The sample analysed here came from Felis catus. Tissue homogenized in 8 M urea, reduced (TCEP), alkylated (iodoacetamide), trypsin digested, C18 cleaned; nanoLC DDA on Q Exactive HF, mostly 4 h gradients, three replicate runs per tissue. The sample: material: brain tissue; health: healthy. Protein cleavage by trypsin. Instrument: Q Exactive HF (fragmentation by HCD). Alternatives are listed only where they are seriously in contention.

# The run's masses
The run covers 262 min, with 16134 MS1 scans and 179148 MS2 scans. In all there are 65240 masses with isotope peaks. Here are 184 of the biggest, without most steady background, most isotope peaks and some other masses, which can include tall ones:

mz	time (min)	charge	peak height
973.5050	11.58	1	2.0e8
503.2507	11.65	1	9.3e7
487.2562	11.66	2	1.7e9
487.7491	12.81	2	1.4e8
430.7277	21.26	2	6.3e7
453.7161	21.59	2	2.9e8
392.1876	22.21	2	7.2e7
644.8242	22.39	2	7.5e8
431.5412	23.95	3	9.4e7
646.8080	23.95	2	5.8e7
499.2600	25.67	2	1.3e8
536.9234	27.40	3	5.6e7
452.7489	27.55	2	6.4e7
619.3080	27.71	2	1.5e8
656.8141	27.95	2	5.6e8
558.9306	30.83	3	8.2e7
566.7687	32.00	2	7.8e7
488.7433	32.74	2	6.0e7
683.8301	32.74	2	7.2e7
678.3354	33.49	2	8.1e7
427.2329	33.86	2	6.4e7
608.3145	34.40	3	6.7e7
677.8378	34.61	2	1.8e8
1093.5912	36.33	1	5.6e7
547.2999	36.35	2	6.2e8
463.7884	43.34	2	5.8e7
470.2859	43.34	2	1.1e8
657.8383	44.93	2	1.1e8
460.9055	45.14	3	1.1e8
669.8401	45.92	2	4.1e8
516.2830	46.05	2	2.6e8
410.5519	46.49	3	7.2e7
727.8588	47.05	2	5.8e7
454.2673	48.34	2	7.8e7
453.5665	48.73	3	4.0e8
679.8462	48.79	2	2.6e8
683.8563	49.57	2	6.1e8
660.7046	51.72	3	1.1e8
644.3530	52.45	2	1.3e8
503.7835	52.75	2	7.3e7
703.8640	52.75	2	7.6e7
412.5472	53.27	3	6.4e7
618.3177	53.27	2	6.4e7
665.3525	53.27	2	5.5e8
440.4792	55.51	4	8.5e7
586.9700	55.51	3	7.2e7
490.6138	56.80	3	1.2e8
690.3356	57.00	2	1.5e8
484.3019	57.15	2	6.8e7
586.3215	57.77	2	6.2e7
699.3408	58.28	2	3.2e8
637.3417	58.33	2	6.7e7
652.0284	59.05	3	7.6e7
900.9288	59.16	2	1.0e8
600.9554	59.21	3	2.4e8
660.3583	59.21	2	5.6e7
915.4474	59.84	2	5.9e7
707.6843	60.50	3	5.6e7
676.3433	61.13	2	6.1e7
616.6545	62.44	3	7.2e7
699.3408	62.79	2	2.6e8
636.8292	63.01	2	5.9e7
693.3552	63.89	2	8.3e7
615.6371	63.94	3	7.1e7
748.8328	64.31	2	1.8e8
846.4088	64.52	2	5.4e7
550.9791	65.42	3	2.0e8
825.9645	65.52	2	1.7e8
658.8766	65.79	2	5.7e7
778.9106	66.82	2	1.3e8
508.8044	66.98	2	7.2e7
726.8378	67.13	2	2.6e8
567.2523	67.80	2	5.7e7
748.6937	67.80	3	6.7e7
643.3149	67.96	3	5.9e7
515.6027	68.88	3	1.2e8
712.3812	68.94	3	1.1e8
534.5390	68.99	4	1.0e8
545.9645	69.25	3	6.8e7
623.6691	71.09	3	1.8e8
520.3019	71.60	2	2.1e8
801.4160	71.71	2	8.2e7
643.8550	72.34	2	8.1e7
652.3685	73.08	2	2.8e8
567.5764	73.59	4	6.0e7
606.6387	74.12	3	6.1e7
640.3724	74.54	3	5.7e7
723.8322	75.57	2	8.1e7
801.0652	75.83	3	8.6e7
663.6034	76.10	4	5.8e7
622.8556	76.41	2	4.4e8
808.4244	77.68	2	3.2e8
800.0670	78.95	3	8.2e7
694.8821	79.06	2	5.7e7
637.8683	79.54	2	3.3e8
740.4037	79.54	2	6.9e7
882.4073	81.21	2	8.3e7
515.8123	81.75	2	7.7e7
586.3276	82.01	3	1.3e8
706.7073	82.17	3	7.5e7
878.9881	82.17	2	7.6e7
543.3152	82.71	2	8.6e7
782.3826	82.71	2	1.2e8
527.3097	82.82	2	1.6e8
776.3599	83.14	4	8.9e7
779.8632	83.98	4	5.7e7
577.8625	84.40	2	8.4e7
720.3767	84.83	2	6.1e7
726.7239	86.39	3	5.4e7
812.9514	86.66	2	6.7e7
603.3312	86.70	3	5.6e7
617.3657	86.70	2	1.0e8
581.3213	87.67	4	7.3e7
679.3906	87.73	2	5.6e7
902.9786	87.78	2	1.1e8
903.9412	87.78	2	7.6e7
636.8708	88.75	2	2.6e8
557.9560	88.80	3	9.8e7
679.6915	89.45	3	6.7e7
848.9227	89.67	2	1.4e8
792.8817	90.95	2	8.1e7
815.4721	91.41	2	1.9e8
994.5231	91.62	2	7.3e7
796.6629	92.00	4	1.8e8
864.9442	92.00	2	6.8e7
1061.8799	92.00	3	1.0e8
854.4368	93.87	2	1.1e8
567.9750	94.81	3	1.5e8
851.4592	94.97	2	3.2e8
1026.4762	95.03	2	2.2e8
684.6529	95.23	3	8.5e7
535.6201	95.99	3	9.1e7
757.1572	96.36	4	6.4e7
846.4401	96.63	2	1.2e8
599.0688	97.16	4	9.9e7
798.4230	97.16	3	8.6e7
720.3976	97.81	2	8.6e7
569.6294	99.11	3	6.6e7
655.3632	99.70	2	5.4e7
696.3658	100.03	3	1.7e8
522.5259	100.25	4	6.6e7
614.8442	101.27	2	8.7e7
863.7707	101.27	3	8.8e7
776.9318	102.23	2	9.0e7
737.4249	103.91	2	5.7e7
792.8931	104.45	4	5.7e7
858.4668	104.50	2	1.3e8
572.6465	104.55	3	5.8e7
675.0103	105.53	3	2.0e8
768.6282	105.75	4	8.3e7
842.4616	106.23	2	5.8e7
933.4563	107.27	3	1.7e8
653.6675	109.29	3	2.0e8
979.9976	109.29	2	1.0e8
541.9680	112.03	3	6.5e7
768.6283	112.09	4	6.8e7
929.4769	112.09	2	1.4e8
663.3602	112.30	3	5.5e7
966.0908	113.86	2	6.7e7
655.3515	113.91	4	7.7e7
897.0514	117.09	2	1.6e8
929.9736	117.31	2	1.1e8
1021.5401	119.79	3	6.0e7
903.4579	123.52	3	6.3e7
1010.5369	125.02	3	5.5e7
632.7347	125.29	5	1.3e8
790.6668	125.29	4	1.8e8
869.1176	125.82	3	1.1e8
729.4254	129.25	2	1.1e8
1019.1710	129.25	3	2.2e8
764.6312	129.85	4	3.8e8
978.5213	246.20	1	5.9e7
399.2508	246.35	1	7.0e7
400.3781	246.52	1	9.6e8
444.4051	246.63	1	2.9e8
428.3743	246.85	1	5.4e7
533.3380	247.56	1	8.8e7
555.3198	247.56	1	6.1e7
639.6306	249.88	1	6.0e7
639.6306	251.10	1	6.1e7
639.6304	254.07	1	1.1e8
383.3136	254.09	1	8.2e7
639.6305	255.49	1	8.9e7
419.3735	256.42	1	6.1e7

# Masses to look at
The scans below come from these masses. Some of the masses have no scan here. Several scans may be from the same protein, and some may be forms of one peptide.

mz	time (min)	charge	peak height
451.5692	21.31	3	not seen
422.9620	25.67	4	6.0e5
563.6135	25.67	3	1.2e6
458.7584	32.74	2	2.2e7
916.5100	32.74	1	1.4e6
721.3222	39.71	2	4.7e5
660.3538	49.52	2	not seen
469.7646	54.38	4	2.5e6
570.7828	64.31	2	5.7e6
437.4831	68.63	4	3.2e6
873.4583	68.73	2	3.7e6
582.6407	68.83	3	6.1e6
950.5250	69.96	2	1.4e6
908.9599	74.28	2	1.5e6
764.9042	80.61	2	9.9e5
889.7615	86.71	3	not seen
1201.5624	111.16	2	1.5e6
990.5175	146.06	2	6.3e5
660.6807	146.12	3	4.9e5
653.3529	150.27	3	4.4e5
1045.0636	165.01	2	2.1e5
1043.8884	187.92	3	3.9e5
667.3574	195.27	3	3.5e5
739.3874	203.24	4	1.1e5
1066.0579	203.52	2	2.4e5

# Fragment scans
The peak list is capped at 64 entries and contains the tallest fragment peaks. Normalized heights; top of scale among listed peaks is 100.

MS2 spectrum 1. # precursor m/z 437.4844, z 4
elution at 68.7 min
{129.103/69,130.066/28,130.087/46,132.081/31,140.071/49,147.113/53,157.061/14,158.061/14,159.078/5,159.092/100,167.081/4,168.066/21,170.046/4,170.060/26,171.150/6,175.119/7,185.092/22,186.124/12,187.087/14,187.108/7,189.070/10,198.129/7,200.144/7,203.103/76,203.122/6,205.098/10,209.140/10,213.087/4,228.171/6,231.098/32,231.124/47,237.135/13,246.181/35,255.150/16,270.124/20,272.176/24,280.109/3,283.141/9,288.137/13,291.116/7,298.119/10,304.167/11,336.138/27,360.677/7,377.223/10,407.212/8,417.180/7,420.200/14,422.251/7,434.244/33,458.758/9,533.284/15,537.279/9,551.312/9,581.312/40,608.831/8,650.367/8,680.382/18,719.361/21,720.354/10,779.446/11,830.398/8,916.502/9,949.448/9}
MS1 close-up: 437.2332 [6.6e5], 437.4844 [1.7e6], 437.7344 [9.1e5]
Possible sequences:
1. TEWLDGKHVVFGMVK with an M+1 precursor - 99%
Fragment annotation:
* 147.113 = y1
* 246.181 = y2
* 377.223 = y3
* 434.244 = y4
* 581.312 = y5
* 680.382 = y6
* 779.446 = y7
* 916.502 = y8
* 458.758 = y8^2
* 551.312 = y10^2
* 608.831 = y11^2
* 231.098 = b2
* 417.180 = b3
* 830.398 = b7
* 129.103 = y1-H2O
* 130.087 = y1-NH3
* 228.171 = y2-H2O
* 213.087 = b2-H2O
* 949.448 = b8-H2O
* 203.103 = a2
* 186.124 = GK internal
* 189.070 = GM internal
* 205.098 = FG internal
* 209.140 = HV-CO internal
* 237.135 = HV internal
* 288.137 = GMV internal
* 304.167 = VFG internal
* 336.138 = FGM internal
* 422.251 = GKHV internal
* 159.092 = imm. W

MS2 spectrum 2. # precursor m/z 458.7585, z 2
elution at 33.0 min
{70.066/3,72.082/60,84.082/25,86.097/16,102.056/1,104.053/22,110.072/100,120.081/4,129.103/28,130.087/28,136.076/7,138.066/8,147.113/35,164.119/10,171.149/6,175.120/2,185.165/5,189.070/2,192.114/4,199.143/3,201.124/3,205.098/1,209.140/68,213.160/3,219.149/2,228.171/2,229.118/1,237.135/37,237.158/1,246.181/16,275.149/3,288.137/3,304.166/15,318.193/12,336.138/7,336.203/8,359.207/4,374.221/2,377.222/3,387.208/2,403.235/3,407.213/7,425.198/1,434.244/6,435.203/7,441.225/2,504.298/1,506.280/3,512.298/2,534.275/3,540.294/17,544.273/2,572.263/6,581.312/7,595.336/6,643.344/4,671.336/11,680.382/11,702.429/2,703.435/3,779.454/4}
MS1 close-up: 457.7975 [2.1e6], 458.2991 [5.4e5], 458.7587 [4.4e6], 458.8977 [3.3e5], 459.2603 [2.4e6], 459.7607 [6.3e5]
Possible sequences:
1. HVVFGMVK - 99%
Fragment annotation:
* 147.113 = y1
* 246.181 = y2
* 377.222 = y3
* 434.244 = y4
* 581.312 = y5
* 680.382 = y6
* 779.454 = y7
* 237.135 = b2
* 336.203 = b3
* 540.294 = b5
* 671.336 = b6
* 129.103 = y1-H2O
* 130.087 = y1-NH3
* 228.171 = y2-H2O
* 318.193 = b3-H2O
* 209.140 = a2
* 512.298 = a5
* 643.344 = a6
* 171.149 = VV-CO internal
* 189.070 = GM internal
* 199.143 = VV internal
* 205.098 = FG internal
* 288.137 = GMV internal
* 304.166 = VFG internal
* 336.138 = FGM internal
* 403.235 = VVFG internal
* 72.082 = imm. V
* 84.082 = imm. K-NH3
* 104.053 = imm. M
* 110.072 = imm. H
* 120.081 = imm. F

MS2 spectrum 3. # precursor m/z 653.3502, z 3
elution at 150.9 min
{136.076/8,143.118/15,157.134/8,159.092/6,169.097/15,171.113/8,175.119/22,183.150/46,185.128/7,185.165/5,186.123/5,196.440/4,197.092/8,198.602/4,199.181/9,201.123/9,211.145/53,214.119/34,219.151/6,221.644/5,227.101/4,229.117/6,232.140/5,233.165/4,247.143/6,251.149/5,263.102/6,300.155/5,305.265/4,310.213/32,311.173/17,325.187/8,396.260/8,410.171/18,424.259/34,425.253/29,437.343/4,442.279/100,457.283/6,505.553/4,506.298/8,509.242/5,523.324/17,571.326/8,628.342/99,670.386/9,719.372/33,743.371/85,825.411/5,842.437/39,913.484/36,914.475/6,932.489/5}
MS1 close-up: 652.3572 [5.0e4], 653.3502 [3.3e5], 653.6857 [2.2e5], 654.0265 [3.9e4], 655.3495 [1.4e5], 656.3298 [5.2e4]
Possible sequences:
1. VNPIVFFDIAVDGEPLGR - 99%
Fragment annotation:
* 175.119 = y1
* 232.140 = y2
* 442.279 = y4
* 221.644 = y4^2
* 571.326 = y5
* 628.342 = y6
* 743.371 = y7
* 842.437 = y8
* 913.484 = y9
* 214.119 = b2
* 311.173 = b3
* 424.259 = b4
* 523.324 = b5
* 670.386 = b6
* 932.489 = b8
* 425.253 = y4-NH3
* 825.411 = y8-NH3
* 197.092 = b2-NH3
* 506.298 = b5-NH3
* 914.475 = b8-H2O
* 186.123 = a2
* 396.260 = a4
* 143.118 = AV-CO internal
* 157.134 = IA-CO internal
* 171.113 = AV internal
* 183.150 = PI-CO internal
* 185.128 = IA internal
* 201.123 = DI-CO internal
* 211.145 = PI internal
* 219.151 = VF-CO internal
* 227.101 = EP internal
* 229.117 = DI internal
* 247.143 = VF internal
* 263.102 = FD internal
* 300.155 = DIA internal
* 310.213 = PIV internal
* 325.187 = NPI internal
* 410.171 = FFD internal
* 457.283 = PIVF internal
* 509.242 = VFFD internal
* 719.372 = PIVFFD internal

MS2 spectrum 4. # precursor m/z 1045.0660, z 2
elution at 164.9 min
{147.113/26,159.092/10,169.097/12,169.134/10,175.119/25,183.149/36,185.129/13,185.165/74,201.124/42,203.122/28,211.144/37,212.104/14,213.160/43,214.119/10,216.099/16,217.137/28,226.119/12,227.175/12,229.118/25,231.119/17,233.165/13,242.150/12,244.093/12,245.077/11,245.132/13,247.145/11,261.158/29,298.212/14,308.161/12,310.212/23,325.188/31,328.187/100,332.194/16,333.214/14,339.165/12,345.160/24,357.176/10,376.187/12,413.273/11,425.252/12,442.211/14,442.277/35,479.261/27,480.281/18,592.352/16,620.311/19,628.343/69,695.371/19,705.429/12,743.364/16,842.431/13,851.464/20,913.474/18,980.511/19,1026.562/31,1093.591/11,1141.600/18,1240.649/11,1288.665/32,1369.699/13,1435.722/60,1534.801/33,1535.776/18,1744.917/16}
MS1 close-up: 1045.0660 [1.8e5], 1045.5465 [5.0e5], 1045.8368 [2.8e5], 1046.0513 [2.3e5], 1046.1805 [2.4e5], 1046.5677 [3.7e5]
Compared with scan 3, this peptide measures about 131.09 Da heavier. Recurring here: that scan's y1, y4, y6, y7, y8 and y9.
Possible sequences:
1. MVNPIVFFDIAVDGEPLGR - 90%
Fragment annotation:
* 175.119 = y1
* 442.277 = y4
* 628.343 = y6
* 743.364 = y7
* 842.431 = y8
* 913.474 = y9
* 1026.562 = y10
* 1141.600 = y11
* 1288.665 = y12
* 1435.722 = y13
* 1534.801 = y14
* 1744.917 = y16
* 231.119 = b2
* 345.160 = b3
* 442.211 = b4
* 425.252 = y4-NH3
* 203.122 = a2
* 310.212 = PIV internal
* 325.188 = NPI internal
* 376.187 = FDI internal
Further peaks fit a co-eluting peptide: VIDIFDTDGNGEVDFKEFIEGVSQFSVK (3+), giving y1 147.113, b2 213.160, b3 328.187, y3 333.214, y4 480.281, y6 695.371, y8 851.464, y9 980.511, y10 1093.591, y12 1369.699

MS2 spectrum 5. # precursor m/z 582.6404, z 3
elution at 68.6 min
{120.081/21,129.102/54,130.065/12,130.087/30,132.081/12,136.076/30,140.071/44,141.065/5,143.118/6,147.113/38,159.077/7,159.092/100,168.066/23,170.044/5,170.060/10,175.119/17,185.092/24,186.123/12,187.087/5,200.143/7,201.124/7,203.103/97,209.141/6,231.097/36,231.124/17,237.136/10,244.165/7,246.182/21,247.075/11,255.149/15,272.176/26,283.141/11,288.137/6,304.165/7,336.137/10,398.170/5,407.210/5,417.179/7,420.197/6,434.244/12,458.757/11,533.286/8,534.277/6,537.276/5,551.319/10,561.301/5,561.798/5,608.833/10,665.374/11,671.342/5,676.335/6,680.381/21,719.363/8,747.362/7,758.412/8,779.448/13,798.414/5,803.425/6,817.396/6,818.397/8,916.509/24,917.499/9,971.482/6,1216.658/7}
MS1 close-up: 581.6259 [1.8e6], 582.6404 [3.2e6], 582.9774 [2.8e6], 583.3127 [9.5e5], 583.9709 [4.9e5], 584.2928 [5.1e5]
Relative to scan 2, this peptide measures about 829.40 Da heavier. The peaks in common include that scan's y1, y2, y4, y6 and y7.
Possible sequences:
1. TEWLDGKHVVFGMVK - 99%
Fragment annotation:
* 147.113 = y1
* 246.182 = y2
* 434.244 = y4
* 680.381 = y6
* 779.448 = y7
* 916.509 = y8
* 458.757 = y8^2
* 551.319 = y10^2
* 1216.658 = y11
* 608.833 = y11^2
* 665.374 = y12^2
* 758.412 = y13^2
* 231.097 = b2
* 417.179 = b3
* 129.102 = y1-H2O
* 130.087 = y1-NH3
* 676.335 = b12-H2O^2
* 203.103 = a2
* 186.123 = GK internal
* 209.141 = HV-CO internal
* 237.136 = HV internal
* 288.137 = GMV internal
* 304.165 = VFG internal
* 336.137 = FGM internal
* 120.081 = imm. F
* 159.092 = imm. W

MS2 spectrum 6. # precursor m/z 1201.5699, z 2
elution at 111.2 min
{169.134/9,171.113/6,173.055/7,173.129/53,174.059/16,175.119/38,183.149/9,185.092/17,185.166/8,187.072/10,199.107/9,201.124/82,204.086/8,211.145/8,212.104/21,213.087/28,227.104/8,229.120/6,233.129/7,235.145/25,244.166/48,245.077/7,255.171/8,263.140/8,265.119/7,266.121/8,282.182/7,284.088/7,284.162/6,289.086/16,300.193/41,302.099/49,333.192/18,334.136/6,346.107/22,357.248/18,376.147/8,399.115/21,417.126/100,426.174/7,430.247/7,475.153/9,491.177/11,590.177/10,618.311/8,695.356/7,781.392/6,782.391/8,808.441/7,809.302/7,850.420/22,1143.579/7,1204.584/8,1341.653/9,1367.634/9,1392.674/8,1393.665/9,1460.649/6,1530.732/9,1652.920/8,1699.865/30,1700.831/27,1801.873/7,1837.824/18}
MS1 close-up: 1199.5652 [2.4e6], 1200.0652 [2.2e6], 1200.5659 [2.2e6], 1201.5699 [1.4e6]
Possible sequences:
1. (ac)-MDGEDIPNFSSLKEETAYWK - 90%
Fragment annotation:
* 333.192 = y2
* 1341.653 = y11
* 850.420 = y14^2
* 174.059 = b1
* 289.086 = b2
* 346.107 = b3
* 475.153 = b4
* 590.177 = b5

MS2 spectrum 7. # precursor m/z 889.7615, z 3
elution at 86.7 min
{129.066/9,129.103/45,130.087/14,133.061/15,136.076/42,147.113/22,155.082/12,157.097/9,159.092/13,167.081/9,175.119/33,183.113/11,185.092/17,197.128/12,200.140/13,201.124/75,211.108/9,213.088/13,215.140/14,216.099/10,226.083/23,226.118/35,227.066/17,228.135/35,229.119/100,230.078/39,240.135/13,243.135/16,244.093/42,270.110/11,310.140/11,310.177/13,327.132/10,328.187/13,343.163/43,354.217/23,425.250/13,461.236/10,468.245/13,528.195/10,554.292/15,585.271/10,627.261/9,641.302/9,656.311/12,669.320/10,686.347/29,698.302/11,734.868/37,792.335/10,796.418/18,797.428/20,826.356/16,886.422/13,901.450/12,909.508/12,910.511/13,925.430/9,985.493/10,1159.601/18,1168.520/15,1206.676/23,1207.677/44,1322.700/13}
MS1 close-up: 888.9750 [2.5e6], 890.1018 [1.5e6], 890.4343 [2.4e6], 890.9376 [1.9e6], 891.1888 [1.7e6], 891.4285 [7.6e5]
Possible sequences:
1. APGDEEVQVENLITANATEPQKAEN - 90%
Fragment annotation:
* 133.061 = y1
* 461.236 = y4
* 686.347 = y6
* 985.493 = y18^2
* 226.118 = b3
* 698.302 = b7
* 826.356 = b8
* 925.430 = b9
* 1168.520 = b11
* 244.093 = y2-H2O
* 669.320 = y6-NH3
Further peaks fit a co-eluting peptide: DLVQDPSLLGGTISAYK (2+), giving y1 147.113, b2 229.119, y2 310.177, b3 328.187, y4 468.245, y8 796.418, y9 909.508, y12 1206.676

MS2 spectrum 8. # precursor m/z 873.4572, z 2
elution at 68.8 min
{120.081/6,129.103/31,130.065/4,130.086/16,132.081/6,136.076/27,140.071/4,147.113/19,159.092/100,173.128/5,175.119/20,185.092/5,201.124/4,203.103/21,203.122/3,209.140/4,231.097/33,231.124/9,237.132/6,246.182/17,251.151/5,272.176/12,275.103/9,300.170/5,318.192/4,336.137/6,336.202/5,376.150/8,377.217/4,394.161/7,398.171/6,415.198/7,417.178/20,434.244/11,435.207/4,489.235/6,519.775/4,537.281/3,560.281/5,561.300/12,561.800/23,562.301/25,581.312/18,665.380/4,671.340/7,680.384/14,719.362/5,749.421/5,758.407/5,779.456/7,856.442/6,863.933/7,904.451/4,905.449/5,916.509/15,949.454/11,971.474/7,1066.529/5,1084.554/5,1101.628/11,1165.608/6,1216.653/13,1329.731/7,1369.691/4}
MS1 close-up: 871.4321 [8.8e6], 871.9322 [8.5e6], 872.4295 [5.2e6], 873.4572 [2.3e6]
The same neutral mass as scan 5, in a different charge state and at about the same time. Shared peaks include that scan's y2, y4, y6, y7, y8, y11, y12^2 and y13^2.
Possible sequences:
1. TEWLDGKHVVFGMVK - 99%
Fragment annotation:
* 147.113 = y1
* 246.182 = y2
* 377.217 = y3
* 434.244 = y4
* 581.312 = y5
* 680.384 = y6
* 779.456 = y7
* 916.509 = y8
* 1101.628 = y10
* 1216.653 = y11
* 1329.731 = y12
* 665.380 = y12^2
* 758.407 = y13^2
* 231.097 = b2
* 417.178 = b3
* 1066.529 = b9
* 1165.608 = b10
* 1369.691 = b12
* 129.103 = y1-H2O
* 130.086 = y1-NH3
* 949.454 = b8-H2O
* 203.103 = a2
* 272.176 = WL-CO internal
* 300.170 = WL internal
* 336.137 = FGM internal
* 336.202 = HVV internal
* 415.198 = WLD internal
* 435.207 = VFGM internal
* 120.081 = imm. F
* 159.092 = imm. W

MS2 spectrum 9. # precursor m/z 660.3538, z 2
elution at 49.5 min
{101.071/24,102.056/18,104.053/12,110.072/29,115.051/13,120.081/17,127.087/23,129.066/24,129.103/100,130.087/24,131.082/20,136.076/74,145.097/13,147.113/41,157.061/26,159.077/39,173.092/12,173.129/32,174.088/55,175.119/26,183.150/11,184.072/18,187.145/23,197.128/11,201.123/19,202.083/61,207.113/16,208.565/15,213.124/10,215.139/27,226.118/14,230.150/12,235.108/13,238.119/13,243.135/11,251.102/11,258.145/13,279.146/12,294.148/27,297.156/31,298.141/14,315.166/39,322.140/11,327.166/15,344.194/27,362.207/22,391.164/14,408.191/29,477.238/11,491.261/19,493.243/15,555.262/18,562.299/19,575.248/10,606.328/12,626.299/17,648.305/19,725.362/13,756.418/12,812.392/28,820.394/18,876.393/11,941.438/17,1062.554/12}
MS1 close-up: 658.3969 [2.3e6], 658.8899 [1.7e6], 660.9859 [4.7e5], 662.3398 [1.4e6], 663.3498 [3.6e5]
Possible sequences:
1. SAVGSAQLLMSQK - 99%
Fragment annotation:
* 147.113 = y1
* 362.207 = y3
* 493.243 = y4
* 606.328 = y5
* 1062.554 = y10
* 159.077 = b2
* 258.145 = b3
* 315.166 = b4
* 129.103 = y1-H2O
* 130.087 = y1-NH3
* 344.194 = y3-H2O
* 297.156 = b4-H2O
* 131.082 = a2
* 230.150 = a3
* 101.071 = imm. Q
* 104.053 = imm. M

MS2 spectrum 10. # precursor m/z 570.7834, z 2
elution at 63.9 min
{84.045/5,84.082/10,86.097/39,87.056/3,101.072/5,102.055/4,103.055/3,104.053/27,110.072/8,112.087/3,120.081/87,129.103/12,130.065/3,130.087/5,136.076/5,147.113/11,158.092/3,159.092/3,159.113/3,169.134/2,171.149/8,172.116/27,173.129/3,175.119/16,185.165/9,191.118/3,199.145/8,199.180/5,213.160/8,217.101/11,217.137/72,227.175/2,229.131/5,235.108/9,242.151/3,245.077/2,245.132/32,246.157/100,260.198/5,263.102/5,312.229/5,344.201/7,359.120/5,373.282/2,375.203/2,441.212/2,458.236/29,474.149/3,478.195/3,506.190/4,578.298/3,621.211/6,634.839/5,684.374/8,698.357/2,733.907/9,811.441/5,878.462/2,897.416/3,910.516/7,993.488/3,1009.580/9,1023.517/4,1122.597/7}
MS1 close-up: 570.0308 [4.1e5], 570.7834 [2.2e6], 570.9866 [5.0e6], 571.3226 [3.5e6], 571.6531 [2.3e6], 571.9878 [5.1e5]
Possible sequences:
1. FDDENFILK - 99%
Fragment annotation:
* 147.113 = y1
* 260.198 = y2
* 373.282 = y3
* 878.462 = y7
* 993.488 = y8
* 263.102 = b2
* 621.211 = b5
* 129.103 = y1-H2O
* 130.087 = y1-NH3
* 235.108 = a2
* 359.120 = DEN internal
* 375.203 = NFI internal
* 474.149 = DDEN internal
* 506.190 = DENF internal
* 84.045 = imm. E-H2O
* 84.082 = imm. K-NH3
* 86.097 = imm. L/I
* 87.056 = imm. N
* 102.055 = imm. E
* 120.081 = imm. F

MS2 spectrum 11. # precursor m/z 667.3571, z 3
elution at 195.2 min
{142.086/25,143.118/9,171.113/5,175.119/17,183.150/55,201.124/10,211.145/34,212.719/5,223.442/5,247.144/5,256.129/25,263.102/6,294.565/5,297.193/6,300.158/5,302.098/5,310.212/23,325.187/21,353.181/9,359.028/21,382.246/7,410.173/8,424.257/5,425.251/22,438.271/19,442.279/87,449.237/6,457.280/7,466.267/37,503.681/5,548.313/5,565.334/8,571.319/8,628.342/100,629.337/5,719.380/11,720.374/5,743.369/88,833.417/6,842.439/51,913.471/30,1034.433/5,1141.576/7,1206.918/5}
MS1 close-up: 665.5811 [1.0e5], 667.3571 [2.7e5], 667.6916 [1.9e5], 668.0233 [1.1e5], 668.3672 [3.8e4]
Compared with scan 3, the neutral mass is about 42.02 Da heavier. Shared peaks include scan 3's y1, y4, y5, y6, y7, y8 and y9. Moved by the same mass: scan 3's b5 to 565.334.
Possible sequences:
1. (ac)-VNPIVFFDIAVDGEPLGR - 99%
Fragment annotation:
* 175.119 = y1
* 442.279 = y4
* 571.319 = y5
* 628.342 = y6
* 743.369 = y7
* 842.439 = y8
* 913.471 = y9
* 1141.576 = y11
* 142.086 = b1
* 256.129 = b2
* 353.181 = b3
* 466.267 = b4
* 565.334 = b5
* 425.251 = y4-NH3
* 449.237 = b4-NH3
* 548.313 = b5-NH3
* 325.187 = a3
* 438.271 = a4
* 143.118 = AV-CO internal
* 171.113 = AV internal
* 183.150 = PI-CO internal
* 211.145 = PI internal
* 247.144 = VF internal
* 263.102 = FD internal
* 300.158 = DIA internal
* 302.098 = DGE internal
* 310.212 = PIV internal
* 410.173 = FFD internal
* 424.257 = NPIV internal
* 457.280 = PIVF internal
* 719.380 = PIVFFD internal

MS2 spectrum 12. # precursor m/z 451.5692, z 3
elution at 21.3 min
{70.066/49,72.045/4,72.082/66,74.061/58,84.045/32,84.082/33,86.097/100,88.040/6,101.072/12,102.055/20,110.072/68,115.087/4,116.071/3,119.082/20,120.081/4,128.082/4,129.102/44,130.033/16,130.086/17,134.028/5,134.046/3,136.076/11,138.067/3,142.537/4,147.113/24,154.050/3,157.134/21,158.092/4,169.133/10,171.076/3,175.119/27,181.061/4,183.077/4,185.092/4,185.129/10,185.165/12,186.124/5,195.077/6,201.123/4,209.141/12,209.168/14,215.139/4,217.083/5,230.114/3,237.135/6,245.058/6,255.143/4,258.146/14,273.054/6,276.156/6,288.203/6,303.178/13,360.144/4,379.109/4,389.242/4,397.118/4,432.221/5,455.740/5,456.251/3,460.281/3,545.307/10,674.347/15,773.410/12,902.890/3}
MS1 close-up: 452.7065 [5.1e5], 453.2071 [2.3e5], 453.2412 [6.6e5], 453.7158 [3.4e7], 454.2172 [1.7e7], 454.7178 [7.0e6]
Possible sequences:
1. TQNVHVEIEQR - 99%
Fragment annotation:
* 175.119 = y1
* 303.178 = y2
* 432.221 = y3
* 545.307 = y4
* 674.347 = y5
* 773.410 = y6
* 455.740 = y7^2
* 230.114 = b2
* 158.092 = y1-NH3
* 74.061 = a1
* 209.141 = VH-CO internal
* 237.135 = VH internal
* 72.082 = imm. V
* 84.045 = imm. E-H2O
* 86.097 = imm. L/I
* 101.072 = imm. Q
* 102.055 = imm. E
* 110.072 = imm. H

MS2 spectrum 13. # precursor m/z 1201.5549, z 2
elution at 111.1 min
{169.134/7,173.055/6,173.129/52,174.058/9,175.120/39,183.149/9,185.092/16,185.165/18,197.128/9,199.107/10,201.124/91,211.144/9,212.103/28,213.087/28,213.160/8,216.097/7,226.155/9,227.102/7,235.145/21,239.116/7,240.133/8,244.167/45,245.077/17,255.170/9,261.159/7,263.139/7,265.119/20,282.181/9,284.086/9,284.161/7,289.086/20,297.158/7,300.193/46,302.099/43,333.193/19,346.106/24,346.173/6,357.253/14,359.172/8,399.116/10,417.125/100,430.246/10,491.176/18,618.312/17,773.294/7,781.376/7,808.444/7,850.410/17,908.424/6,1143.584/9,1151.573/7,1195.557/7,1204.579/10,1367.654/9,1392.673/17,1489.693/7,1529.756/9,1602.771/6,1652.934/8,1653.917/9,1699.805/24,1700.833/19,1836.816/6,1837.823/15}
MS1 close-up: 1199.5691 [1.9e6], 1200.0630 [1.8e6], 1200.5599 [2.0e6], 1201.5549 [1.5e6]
Same precursor as scan 6 and at about the same time. The peaks in common include that scan's b1, b2, b3, y2 and y14^2.
Possible sequences:
1. (ac)-MDGEDIPNFSSLKEETAYWK - 70%
2. none of these - 30%
Fragment annotation:
* 333.193 = y2
* 1602.771 = y13
* 1699.805 = y14
* 850.410 = y14^2
* 174.058 = b1
* 289.086 = b2
* 346.106 = b3
* 908.424 = y7-H2O

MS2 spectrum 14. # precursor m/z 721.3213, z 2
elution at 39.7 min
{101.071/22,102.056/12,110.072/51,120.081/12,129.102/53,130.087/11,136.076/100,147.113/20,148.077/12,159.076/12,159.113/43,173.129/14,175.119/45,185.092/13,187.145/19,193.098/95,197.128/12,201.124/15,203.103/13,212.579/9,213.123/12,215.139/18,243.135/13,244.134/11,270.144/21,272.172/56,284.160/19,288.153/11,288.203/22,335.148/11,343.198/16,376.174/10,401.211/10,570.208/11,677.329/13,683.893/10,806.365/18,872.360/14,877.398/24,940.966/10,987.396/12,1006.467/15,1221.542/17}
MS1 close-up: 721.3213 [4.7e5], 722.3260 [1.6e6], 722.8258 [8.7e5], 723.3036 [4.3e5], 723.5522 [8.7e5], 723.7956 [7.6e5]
Possible sequences:
1. GYGGTEAEFEEPR - 99%
Fragment annotation:
* 175.119 = y1
* 272.172 = y2
* 401.211 = y3
* 677.329 = y5
* 806.365 = y6
* 877.398 = y7
* 1006.467 = y8
* 1221.542 = y11
* 193.098 = a2
* 159.076 = GT internal
* 102.056 = imm. E
* 120.081 = imm. F
* 136.076 = imm. Y

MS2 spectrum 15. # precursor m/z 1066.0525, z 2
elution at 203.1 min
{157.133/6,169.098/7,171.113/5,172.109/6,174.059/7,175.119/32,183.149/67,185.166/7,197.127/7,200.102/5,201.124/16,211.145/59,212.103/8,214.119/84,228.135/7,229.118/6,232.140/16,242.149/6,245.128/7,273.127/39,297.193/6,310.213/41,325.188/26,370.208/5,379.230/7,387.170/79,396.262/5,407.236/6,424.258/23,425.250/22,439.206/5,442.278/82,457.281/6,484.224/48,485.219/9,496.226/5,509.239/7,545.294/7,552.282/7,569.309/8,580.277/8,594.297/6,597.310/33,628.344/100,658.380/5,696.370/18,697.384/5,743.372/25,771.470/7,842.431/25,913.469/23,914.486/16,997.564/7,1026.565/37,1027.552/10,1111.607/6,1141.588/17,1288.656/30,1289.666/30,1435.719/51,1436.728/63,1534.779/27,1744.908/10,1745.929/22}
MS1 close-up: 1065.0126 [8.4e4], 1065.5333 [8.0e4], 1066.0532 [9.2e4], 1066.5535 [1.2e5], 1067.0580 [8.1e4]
Compared with scan 4, this peptide measures about 41.97 Da heavier. Shared peaks include scan 4's y8, y9, y10, y11, y12, y13, y14 and y16.
Possible sequences:
1. (ac)-MVNPIVFFDIAVDGEPLGR - 99%
Fragment annotation:
* 175.119 = y1
* 232.140 = y2
* 442.278 = y4
* 628.344 = y6
* 743.372 = y7
* 842.431 = y8
* 913.469 = y9
* 1026.565 = y10
* 1141.588 = y11
* 1288.656 = y12
* 1435.719 = y13
* 1534.779 = y14
* 1744.908 = y16
* 174.059 = b1
* 273.127 = b2
* 387.170 = b3
* 484.224 = b4
* 597.310 = b5
* 696.370 = b6
* 1289.666 = b11
* 425.250 = y4-NH3
* 580.277 = b5-NH3
* 245.128 = a2
* 569.309 = a5
* 171.113 = AV internal
* 183.149 = PI-CO internal
* 201.124 = DI-CO internal
* 211.145 = PI internal
* 212.103 = NP internal
* 214.119 = VN internal
* 229.118 = DI internal
* 310.213 = PIV internal
* 325.188 = NPI internal
* 424.258 = VNPI internal
* 457.281 = PIVF internal
* 509.239 = VFFD internal
* 1436.728 = y13+i

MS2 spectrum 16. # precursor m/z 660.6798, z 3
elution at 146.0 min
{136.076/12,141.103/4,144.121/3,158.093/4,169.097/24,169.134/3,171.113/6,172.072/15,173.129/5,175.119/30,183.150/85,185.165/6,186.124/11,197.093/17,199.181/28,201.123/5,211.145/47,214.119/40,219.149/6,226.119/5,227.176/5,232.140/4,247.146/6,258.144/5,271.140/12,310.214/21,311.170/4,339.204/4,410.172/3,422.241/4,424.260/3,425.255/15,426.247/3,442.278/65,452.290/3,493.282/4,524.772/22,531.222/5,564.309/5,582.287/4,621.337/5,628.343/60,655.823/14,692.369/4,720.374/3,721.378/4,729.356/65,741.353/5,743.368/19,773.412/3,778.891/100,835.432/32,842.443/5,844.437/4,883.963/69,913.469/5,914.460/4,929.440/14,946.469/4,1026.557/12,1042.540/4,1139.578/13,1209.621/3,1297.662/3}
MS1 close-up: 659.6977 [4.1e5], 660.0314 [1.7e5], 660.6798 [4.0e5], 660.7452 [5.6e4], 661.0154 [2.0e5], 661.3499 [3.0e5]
Compared with scan 3, this peptide measures about 21.99 Da heavier. The peaks in common include scan 3's b4, y1, y2, y4, y6, y7, y8 and y9.
Possible sequences:
1. VNPIVFFDIAVDGEPLGR plus a sodium ion in place of a proton (+21.982 Da), site not determined - 90%
Fragment annotation:
* 175.119 = y1
* 232.140 = y2
* 442.278 = y4
* 628.343 = y6
* 743.368 = y7
* 842.443 = y8
* 913.469 = y9
* 1026.557 = y10
* 582.287 = y11^2
* 655.823 = y12^2
* 729.356 = y13^2
* 778.891 = y14^2
* 835.432 = y15^2
* 883.963 = y16^2
* 214.119 = b2
* 311.170 = b3
* 424.260 = b4
* 158.093 = y1-NH3
* 425.255 = y4-NH3
* 197.093 = b2-NH3
* 186.124 = a2
* 171.113 = AV internal
* 183.150 = PI-CO internal
* 211.145 = PI internal
* 219.149 = VF-CO internal
* 247.146 = VF internal
* 310.214 = PIV internal
* 531.222 = VFFD(na) internal

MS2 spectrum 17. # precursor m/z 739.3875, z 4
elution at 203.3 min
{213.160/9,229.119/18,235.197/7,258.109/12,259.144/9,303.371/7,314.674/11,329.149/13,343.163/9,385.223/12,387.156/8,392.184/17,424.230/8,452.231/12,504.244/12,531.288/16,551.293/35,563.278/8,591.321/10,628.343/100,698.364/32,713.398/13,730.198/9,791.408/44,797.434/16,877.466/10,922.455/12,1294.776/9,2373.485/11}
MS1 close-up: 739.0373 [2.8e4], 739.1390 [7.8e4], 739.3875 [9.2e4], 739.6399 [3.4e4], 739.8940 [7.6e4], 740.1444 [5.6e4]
Possible sequences: unknown

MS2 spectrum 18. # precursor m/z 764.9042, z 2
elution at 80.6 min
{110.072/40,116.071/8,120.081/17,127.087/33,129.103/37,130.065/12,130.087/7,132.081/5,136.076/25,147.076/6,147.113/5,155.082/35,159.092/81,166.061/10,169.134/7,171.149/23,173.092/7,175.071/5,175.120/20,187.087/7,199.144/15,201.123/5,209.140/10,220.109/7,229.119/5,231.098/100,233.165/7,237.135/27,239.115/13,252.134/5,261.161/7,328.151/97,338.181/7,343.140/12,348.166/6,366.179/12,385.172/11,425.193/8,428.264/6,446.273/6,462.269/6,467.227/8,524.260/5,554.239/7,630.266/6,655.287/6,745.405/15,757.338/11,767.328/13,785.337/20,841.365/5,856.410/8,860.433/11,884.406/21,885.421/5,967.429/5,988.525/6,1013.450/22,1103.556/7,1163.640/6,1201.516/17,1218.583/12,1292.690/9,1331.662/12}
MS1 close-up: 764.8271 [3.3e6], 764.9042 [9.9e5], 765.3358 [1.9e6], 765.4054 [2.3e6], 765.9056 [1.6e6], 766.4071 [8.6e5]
Possible sequences:
1. VHEYNVLLDALSR - 90%
Fragment annotation:
* 175.120 = y1
* 446.273 = y4
* 1163.640 = y10
* 1292.690 = y11
* 237.135 = b2
* 366.179 = b3
* 428.264 = y4-H2O
* 348.166 = b3-H2O
* 209.140 = a2
* 338.181 = a3
* 110.072 = imm. H
* 136.076 = imm. Y
Further peaks fit a co-eluting peptide: VVLDDKDYFLFR (2+), giving b2 199.144, y5 745.405, y6 860.433, y7 988.525, y8 1103.556, y9 1218.583, y10 1331.662

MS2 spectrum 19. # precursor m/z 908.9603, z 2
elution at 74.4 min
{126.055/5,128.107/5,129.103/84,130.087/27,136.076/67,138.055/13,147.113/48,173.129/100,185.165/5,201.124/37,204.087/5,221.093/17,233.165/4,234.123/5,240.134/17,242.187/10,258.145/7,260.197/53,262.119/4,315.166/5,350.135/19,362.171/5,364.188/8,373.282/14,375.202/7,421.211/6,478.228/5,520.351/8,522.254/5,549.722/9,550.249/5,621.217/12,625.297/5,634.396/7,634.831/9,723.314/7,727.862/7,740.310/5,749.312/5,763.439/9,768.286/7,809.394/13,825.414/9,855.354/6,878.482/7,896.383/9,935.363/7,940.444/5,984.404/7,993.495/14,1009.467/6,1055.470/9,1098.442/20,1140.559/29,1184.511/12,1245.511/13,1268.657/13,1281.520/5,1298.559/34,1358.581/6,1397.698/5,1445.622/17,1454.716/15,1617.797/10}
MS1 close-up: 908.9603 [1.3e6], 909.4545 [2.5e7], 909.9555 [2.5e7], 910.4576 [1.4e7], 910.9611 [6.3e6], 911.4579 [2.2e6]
Compared with scan 10, the neutral mass is about 676.35 Da heavier. Shared peaks include that scan's y1, y2, y3 and y8.
Possible sequences:
1. SIYGKKFDDENFILK - 90%
Fragment annotation:
* 147.113 = y1
* 260.197 = y2
* 373.282 = y3
* 520.351 = y4
* 634.396 = y5
* 763.439 = y6
* 993.495 = y8
* 1140.559 = y9
* 1268.657 = y10
* 634.831 = y10^2
* 201.124 = b2
* 364.188 = b3
* 421.211 = b4
* 129.103 = y1-H2O
* 130.087 = y1-NH3
* 242.187 = y2-H2O
* 173.129 = a2
* 221.093 = YG internal
* 234.123 = NF-CO internal
* 262.119 = NF internal
* 375.202 = NFI internal
* 136.076 = imm. Y

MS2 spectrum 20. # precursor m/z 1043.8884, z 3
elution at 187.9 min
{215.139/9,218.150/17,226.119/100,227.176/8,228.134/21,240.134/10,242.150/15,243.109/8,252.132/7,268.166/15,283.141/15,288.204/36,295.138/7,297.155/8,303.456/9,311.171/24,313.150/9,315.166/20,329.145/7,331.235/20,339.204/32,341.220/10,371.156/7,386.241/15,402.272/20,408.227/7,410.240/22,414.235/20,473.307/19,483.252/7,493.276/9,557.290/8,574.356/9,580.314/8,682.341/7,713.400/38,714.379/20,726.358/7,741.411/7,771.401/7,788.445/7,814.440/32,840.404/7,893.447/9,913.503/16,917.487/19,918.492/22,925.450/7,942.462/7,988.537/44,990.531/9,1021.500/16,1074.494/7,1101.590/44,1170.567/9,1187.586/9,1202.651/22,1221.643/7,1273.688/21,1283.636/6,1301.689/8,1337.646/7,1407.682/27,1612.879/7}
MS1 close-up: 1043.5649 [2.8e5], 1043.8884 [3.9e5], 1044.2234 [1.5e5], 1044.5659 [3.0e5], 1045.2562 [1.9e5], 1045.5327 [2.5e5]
Possible sequences:
1. LLSDQIALEASLINQIADSLQNTTSDISR - 60%
2. none of these - 40%
Fragment annotation:
* 893.447 = y8
* 1021.500 = y9
* 1407.682 = y13
* 227.176 = b2
* 557.290 = b5
* 741.411 = b7
* 1221.643 = y23-H2O^2

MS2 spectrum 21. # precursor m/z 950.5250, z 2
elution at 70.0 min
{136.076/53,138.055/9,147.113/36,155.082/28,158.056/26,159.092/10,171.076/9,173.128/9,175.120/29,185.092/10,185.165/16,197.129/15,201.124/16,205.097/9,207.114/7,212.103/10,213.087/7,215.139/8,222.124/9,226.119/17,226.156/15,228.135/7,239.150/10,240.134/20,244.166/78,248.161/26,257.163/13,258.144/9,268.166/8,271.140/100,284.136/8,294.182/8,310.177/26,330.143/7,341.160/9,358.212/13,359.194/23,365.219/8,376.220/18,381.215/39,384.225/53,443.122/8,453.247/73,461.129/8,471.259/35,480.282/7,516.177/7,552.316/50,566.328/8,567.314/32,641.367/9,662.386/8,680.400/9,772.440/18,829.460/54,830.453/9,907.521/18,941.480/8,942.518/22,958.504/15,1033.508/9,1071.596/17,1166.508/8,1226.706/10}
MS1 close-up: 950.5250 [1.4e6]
Possible sequences:
1. KQFAAQANVIGPWIQTK - 99%
Fragment annotation:
* 147.113 = y1
* 248.161 = y2
* 376.220 = y3
* 772.440 = y6
* 829.460 = y7
* 1226.706 = y11
* 257.163 = b2
* 958.504 = b9
* 1071.596 = b10
* 358.212 = y3-H2O
* 359.194 = y3-NH3
* 239.150 = b2-H2O
* 240.134 = b2-NH3
* 941.480 = b9-NH3
* 268.166 = IGP internal
* 271.140 = AAQ internal
* 341.160 = GPW internal
* 384.225 = NVIG internal
* 159.092 = imm. W

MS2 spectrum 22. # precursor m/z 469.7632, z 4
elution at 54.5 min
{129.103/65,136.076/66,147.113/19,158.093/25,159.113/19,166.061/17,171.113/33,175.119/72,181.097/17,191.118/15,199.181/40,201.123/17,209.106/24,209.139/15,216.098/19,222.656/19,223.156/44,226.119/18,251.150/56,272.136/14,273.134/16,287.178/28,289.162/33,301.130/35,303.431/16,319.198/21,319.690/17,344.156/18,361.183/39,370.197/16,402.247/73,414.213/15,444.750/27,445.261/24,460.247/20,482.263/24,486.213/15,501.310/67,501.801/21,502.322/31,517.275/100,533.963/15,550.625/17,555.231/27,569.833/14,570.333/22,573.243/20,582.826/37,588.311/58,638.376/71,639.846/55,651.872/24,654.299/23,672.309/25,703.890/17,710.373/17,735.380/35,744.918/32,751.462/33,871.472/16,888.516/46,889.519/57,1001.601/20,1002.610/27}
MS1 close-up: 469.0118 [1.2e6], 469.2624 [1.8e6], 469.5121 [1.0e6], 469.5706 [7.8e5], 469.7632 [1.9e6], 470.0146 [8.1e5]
Possible sequences:
1. ILAGDKNYITVDELRR - 99%
Fragment annotation:
* 175.119 = y1
* 222.656 = y3^2
* 287.178 = y4^2
* 444.750 = y7^2
* 582.826 = y9^2
* 639.846 = y10^2
* 703.890 = y11^2
* 550.625 = y14^3
* 158.093 = y1-NH3
* 871.472 = y7-NH3
* 199.181 = a2
* 136.076 = imm. Y

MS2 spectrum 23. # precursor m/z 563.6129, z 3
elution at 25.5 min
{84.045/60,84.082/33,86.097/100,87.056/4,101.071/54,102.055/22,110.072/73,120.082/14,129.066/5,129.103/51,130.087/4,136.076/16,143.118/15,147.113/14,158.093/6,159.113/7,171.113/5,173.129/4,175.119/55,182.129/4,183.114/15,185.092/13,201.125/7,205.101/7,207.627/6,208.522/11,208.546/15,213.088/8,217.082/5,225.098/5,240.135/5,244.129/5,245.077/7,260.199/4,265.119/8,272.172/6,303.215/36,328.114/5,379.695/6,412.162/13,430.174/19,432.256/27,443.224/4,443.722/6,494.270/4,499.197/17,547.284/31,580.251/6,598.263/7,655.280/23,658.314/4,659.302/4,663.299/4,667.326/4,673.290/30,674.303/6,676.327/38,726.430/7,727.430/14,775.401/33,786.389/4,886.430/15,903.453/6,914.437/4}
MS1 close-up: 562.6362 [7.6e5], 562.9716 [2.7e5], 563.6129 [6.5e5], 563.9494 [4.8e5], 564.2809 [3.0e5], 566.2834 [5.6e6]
Possible sequences:
1. EYHSVGIQVEDEKR - 99%
Fragment annotation:
* 175.119 = y1
* 303.215 = y2
* 432.256 = y3
* 547.284 = y4
* 676.327 = y5
* 775.401 = y6
* 903.453 = y7
* 430.174 = b3
* 673.290 = b6
* 786.389 = b7
* 914.437 = b8
* 158.093 = y1-NH3
* 207.627 = y3-H2O^2
* 658.314 = y5-H2O
* 659.302 = y5-NH3
* 886.430 = y7-NH3
* 443.224 = y7-H2O^2
* 443.722 = y7-NH3^2
* 412.162 = b3-H2O
* 499.197 = b4-H2O
* 598.263 = b5-H2O
* 655.280 = b6-H2O
* 102.055 = a1
* 265.119 = a2
* 143.118 = GI-CO internal
* 171.113 = GI internal
* 217.082 = ED-CO internal
* 225.098 = HS internal
* 244.129 = SVG internal
* 245.077 = ED internal
* 84.045 = imm. E-H2O
* 84.082 = imm. K-NH3
* 86.097 = imm. L/I
* 101.071 = imm. Q
* 110.072 = imm. H
* 136.076 = imm. Y

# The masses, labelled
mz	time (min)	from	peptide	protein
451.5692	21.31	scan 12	TQNVHVEIEQR	MPRIP
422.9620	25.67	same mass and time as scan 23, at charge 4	EYHSVGIQVEDEKR	DLGAP2
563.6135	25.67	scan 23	EYHSVGIQVEDEKR	DLGAP2
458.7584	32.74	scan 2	HVVFGMVK	PPIA
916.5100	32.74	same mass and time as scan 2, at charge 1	HVVFGMVK	PPIA
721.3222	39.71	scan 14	GYGGTEAEFEEPR	LRPAP1
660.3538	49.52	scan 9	SAVGSAQLLMSQK	DLGAP2
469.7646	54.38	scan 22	ILAGDKNYITVDELRR	ACTN1
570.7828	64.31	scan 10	FDDENFILK	PPIA
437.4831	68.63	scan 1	TEWLDGKHVVFGMVK with an M+1 precursor	PPIA
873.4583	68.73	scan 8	TEWLDGKHVVFGMVK	PPIA
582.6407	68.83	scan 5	TEWLDGKHVVFGMVK	PPIA
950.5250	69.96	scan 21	KQFAAQANVIGPWIQTK	ACTN1
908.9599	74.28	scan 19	SIYGKKFDDENFILK	a variant or close relative of PPIA
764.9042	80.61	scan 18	VHEYNVLLDALSR	LRPAP1
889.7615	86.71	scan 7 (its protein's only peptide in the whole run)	APGDEEVQVENLITANATEPQKAEN	FXYD6 (rests on one peptide)
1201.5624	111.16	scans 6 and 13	(ac)-MDGEDIPNFSSLKEETAYWK	NDEL1
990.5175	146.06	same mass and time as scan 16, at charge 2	VNPIVFFDIAVDGEPLGR with a sodium ion in place of a proton (+21.982 Da) (unlocalised)	PPIA
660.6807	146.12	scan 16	VNPIVFFDIAVDGEPLGR, carrying a sodium ion in place of a proton (+21.982 Da) at an undetermined site	PPIA
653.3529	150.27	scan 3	VNPIVFFDIAVDGEPLGR	PPIA
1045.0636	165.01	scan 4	MVNPIVFFDIAVDGEPLGR	PPIA
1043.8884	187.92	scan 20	LLSDQIALEASLINQIADSLQNTTSDISR (uncertain)	MPRIP, if the peptide is right
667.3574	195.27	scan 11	(ac)-VNPIVFFDIAVDGEPLGR	PPIA
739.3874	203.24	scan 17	unknown	-
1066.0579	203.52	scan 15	(ac)-MVNPIVFFDIAVDGEPLGR	PPIA

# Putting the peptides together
- Scans 1, 2, 3, 4, 5, 8, 10, 11, 15, 16 and 19: 6 peptides of Peptidyl-prolyl cis-trans isomerase A (PPIA, Q8HXS3) or of its close relatives.
- Scans 9 and 23: 2 peptides of DLG associated protein 2 (DLGAP2, A0ABI7VWY7). These scans cover residues 795-808 and 953-965 of its 1088 residues.
- Scans 14 and 18: 2 peptides of LDL receptor related protein associated protein 1 (LRPAP1, A0ABI7ZB08). These scans cover residues 338-350 and 400-412 of its 513 residues.
- Scans 21 and 22: 2 peptides of Actinin alpha 1 (ACTN1, A0ABI8ADT8). These scans cover residues 642-658 and 866-881 of its 923 residues.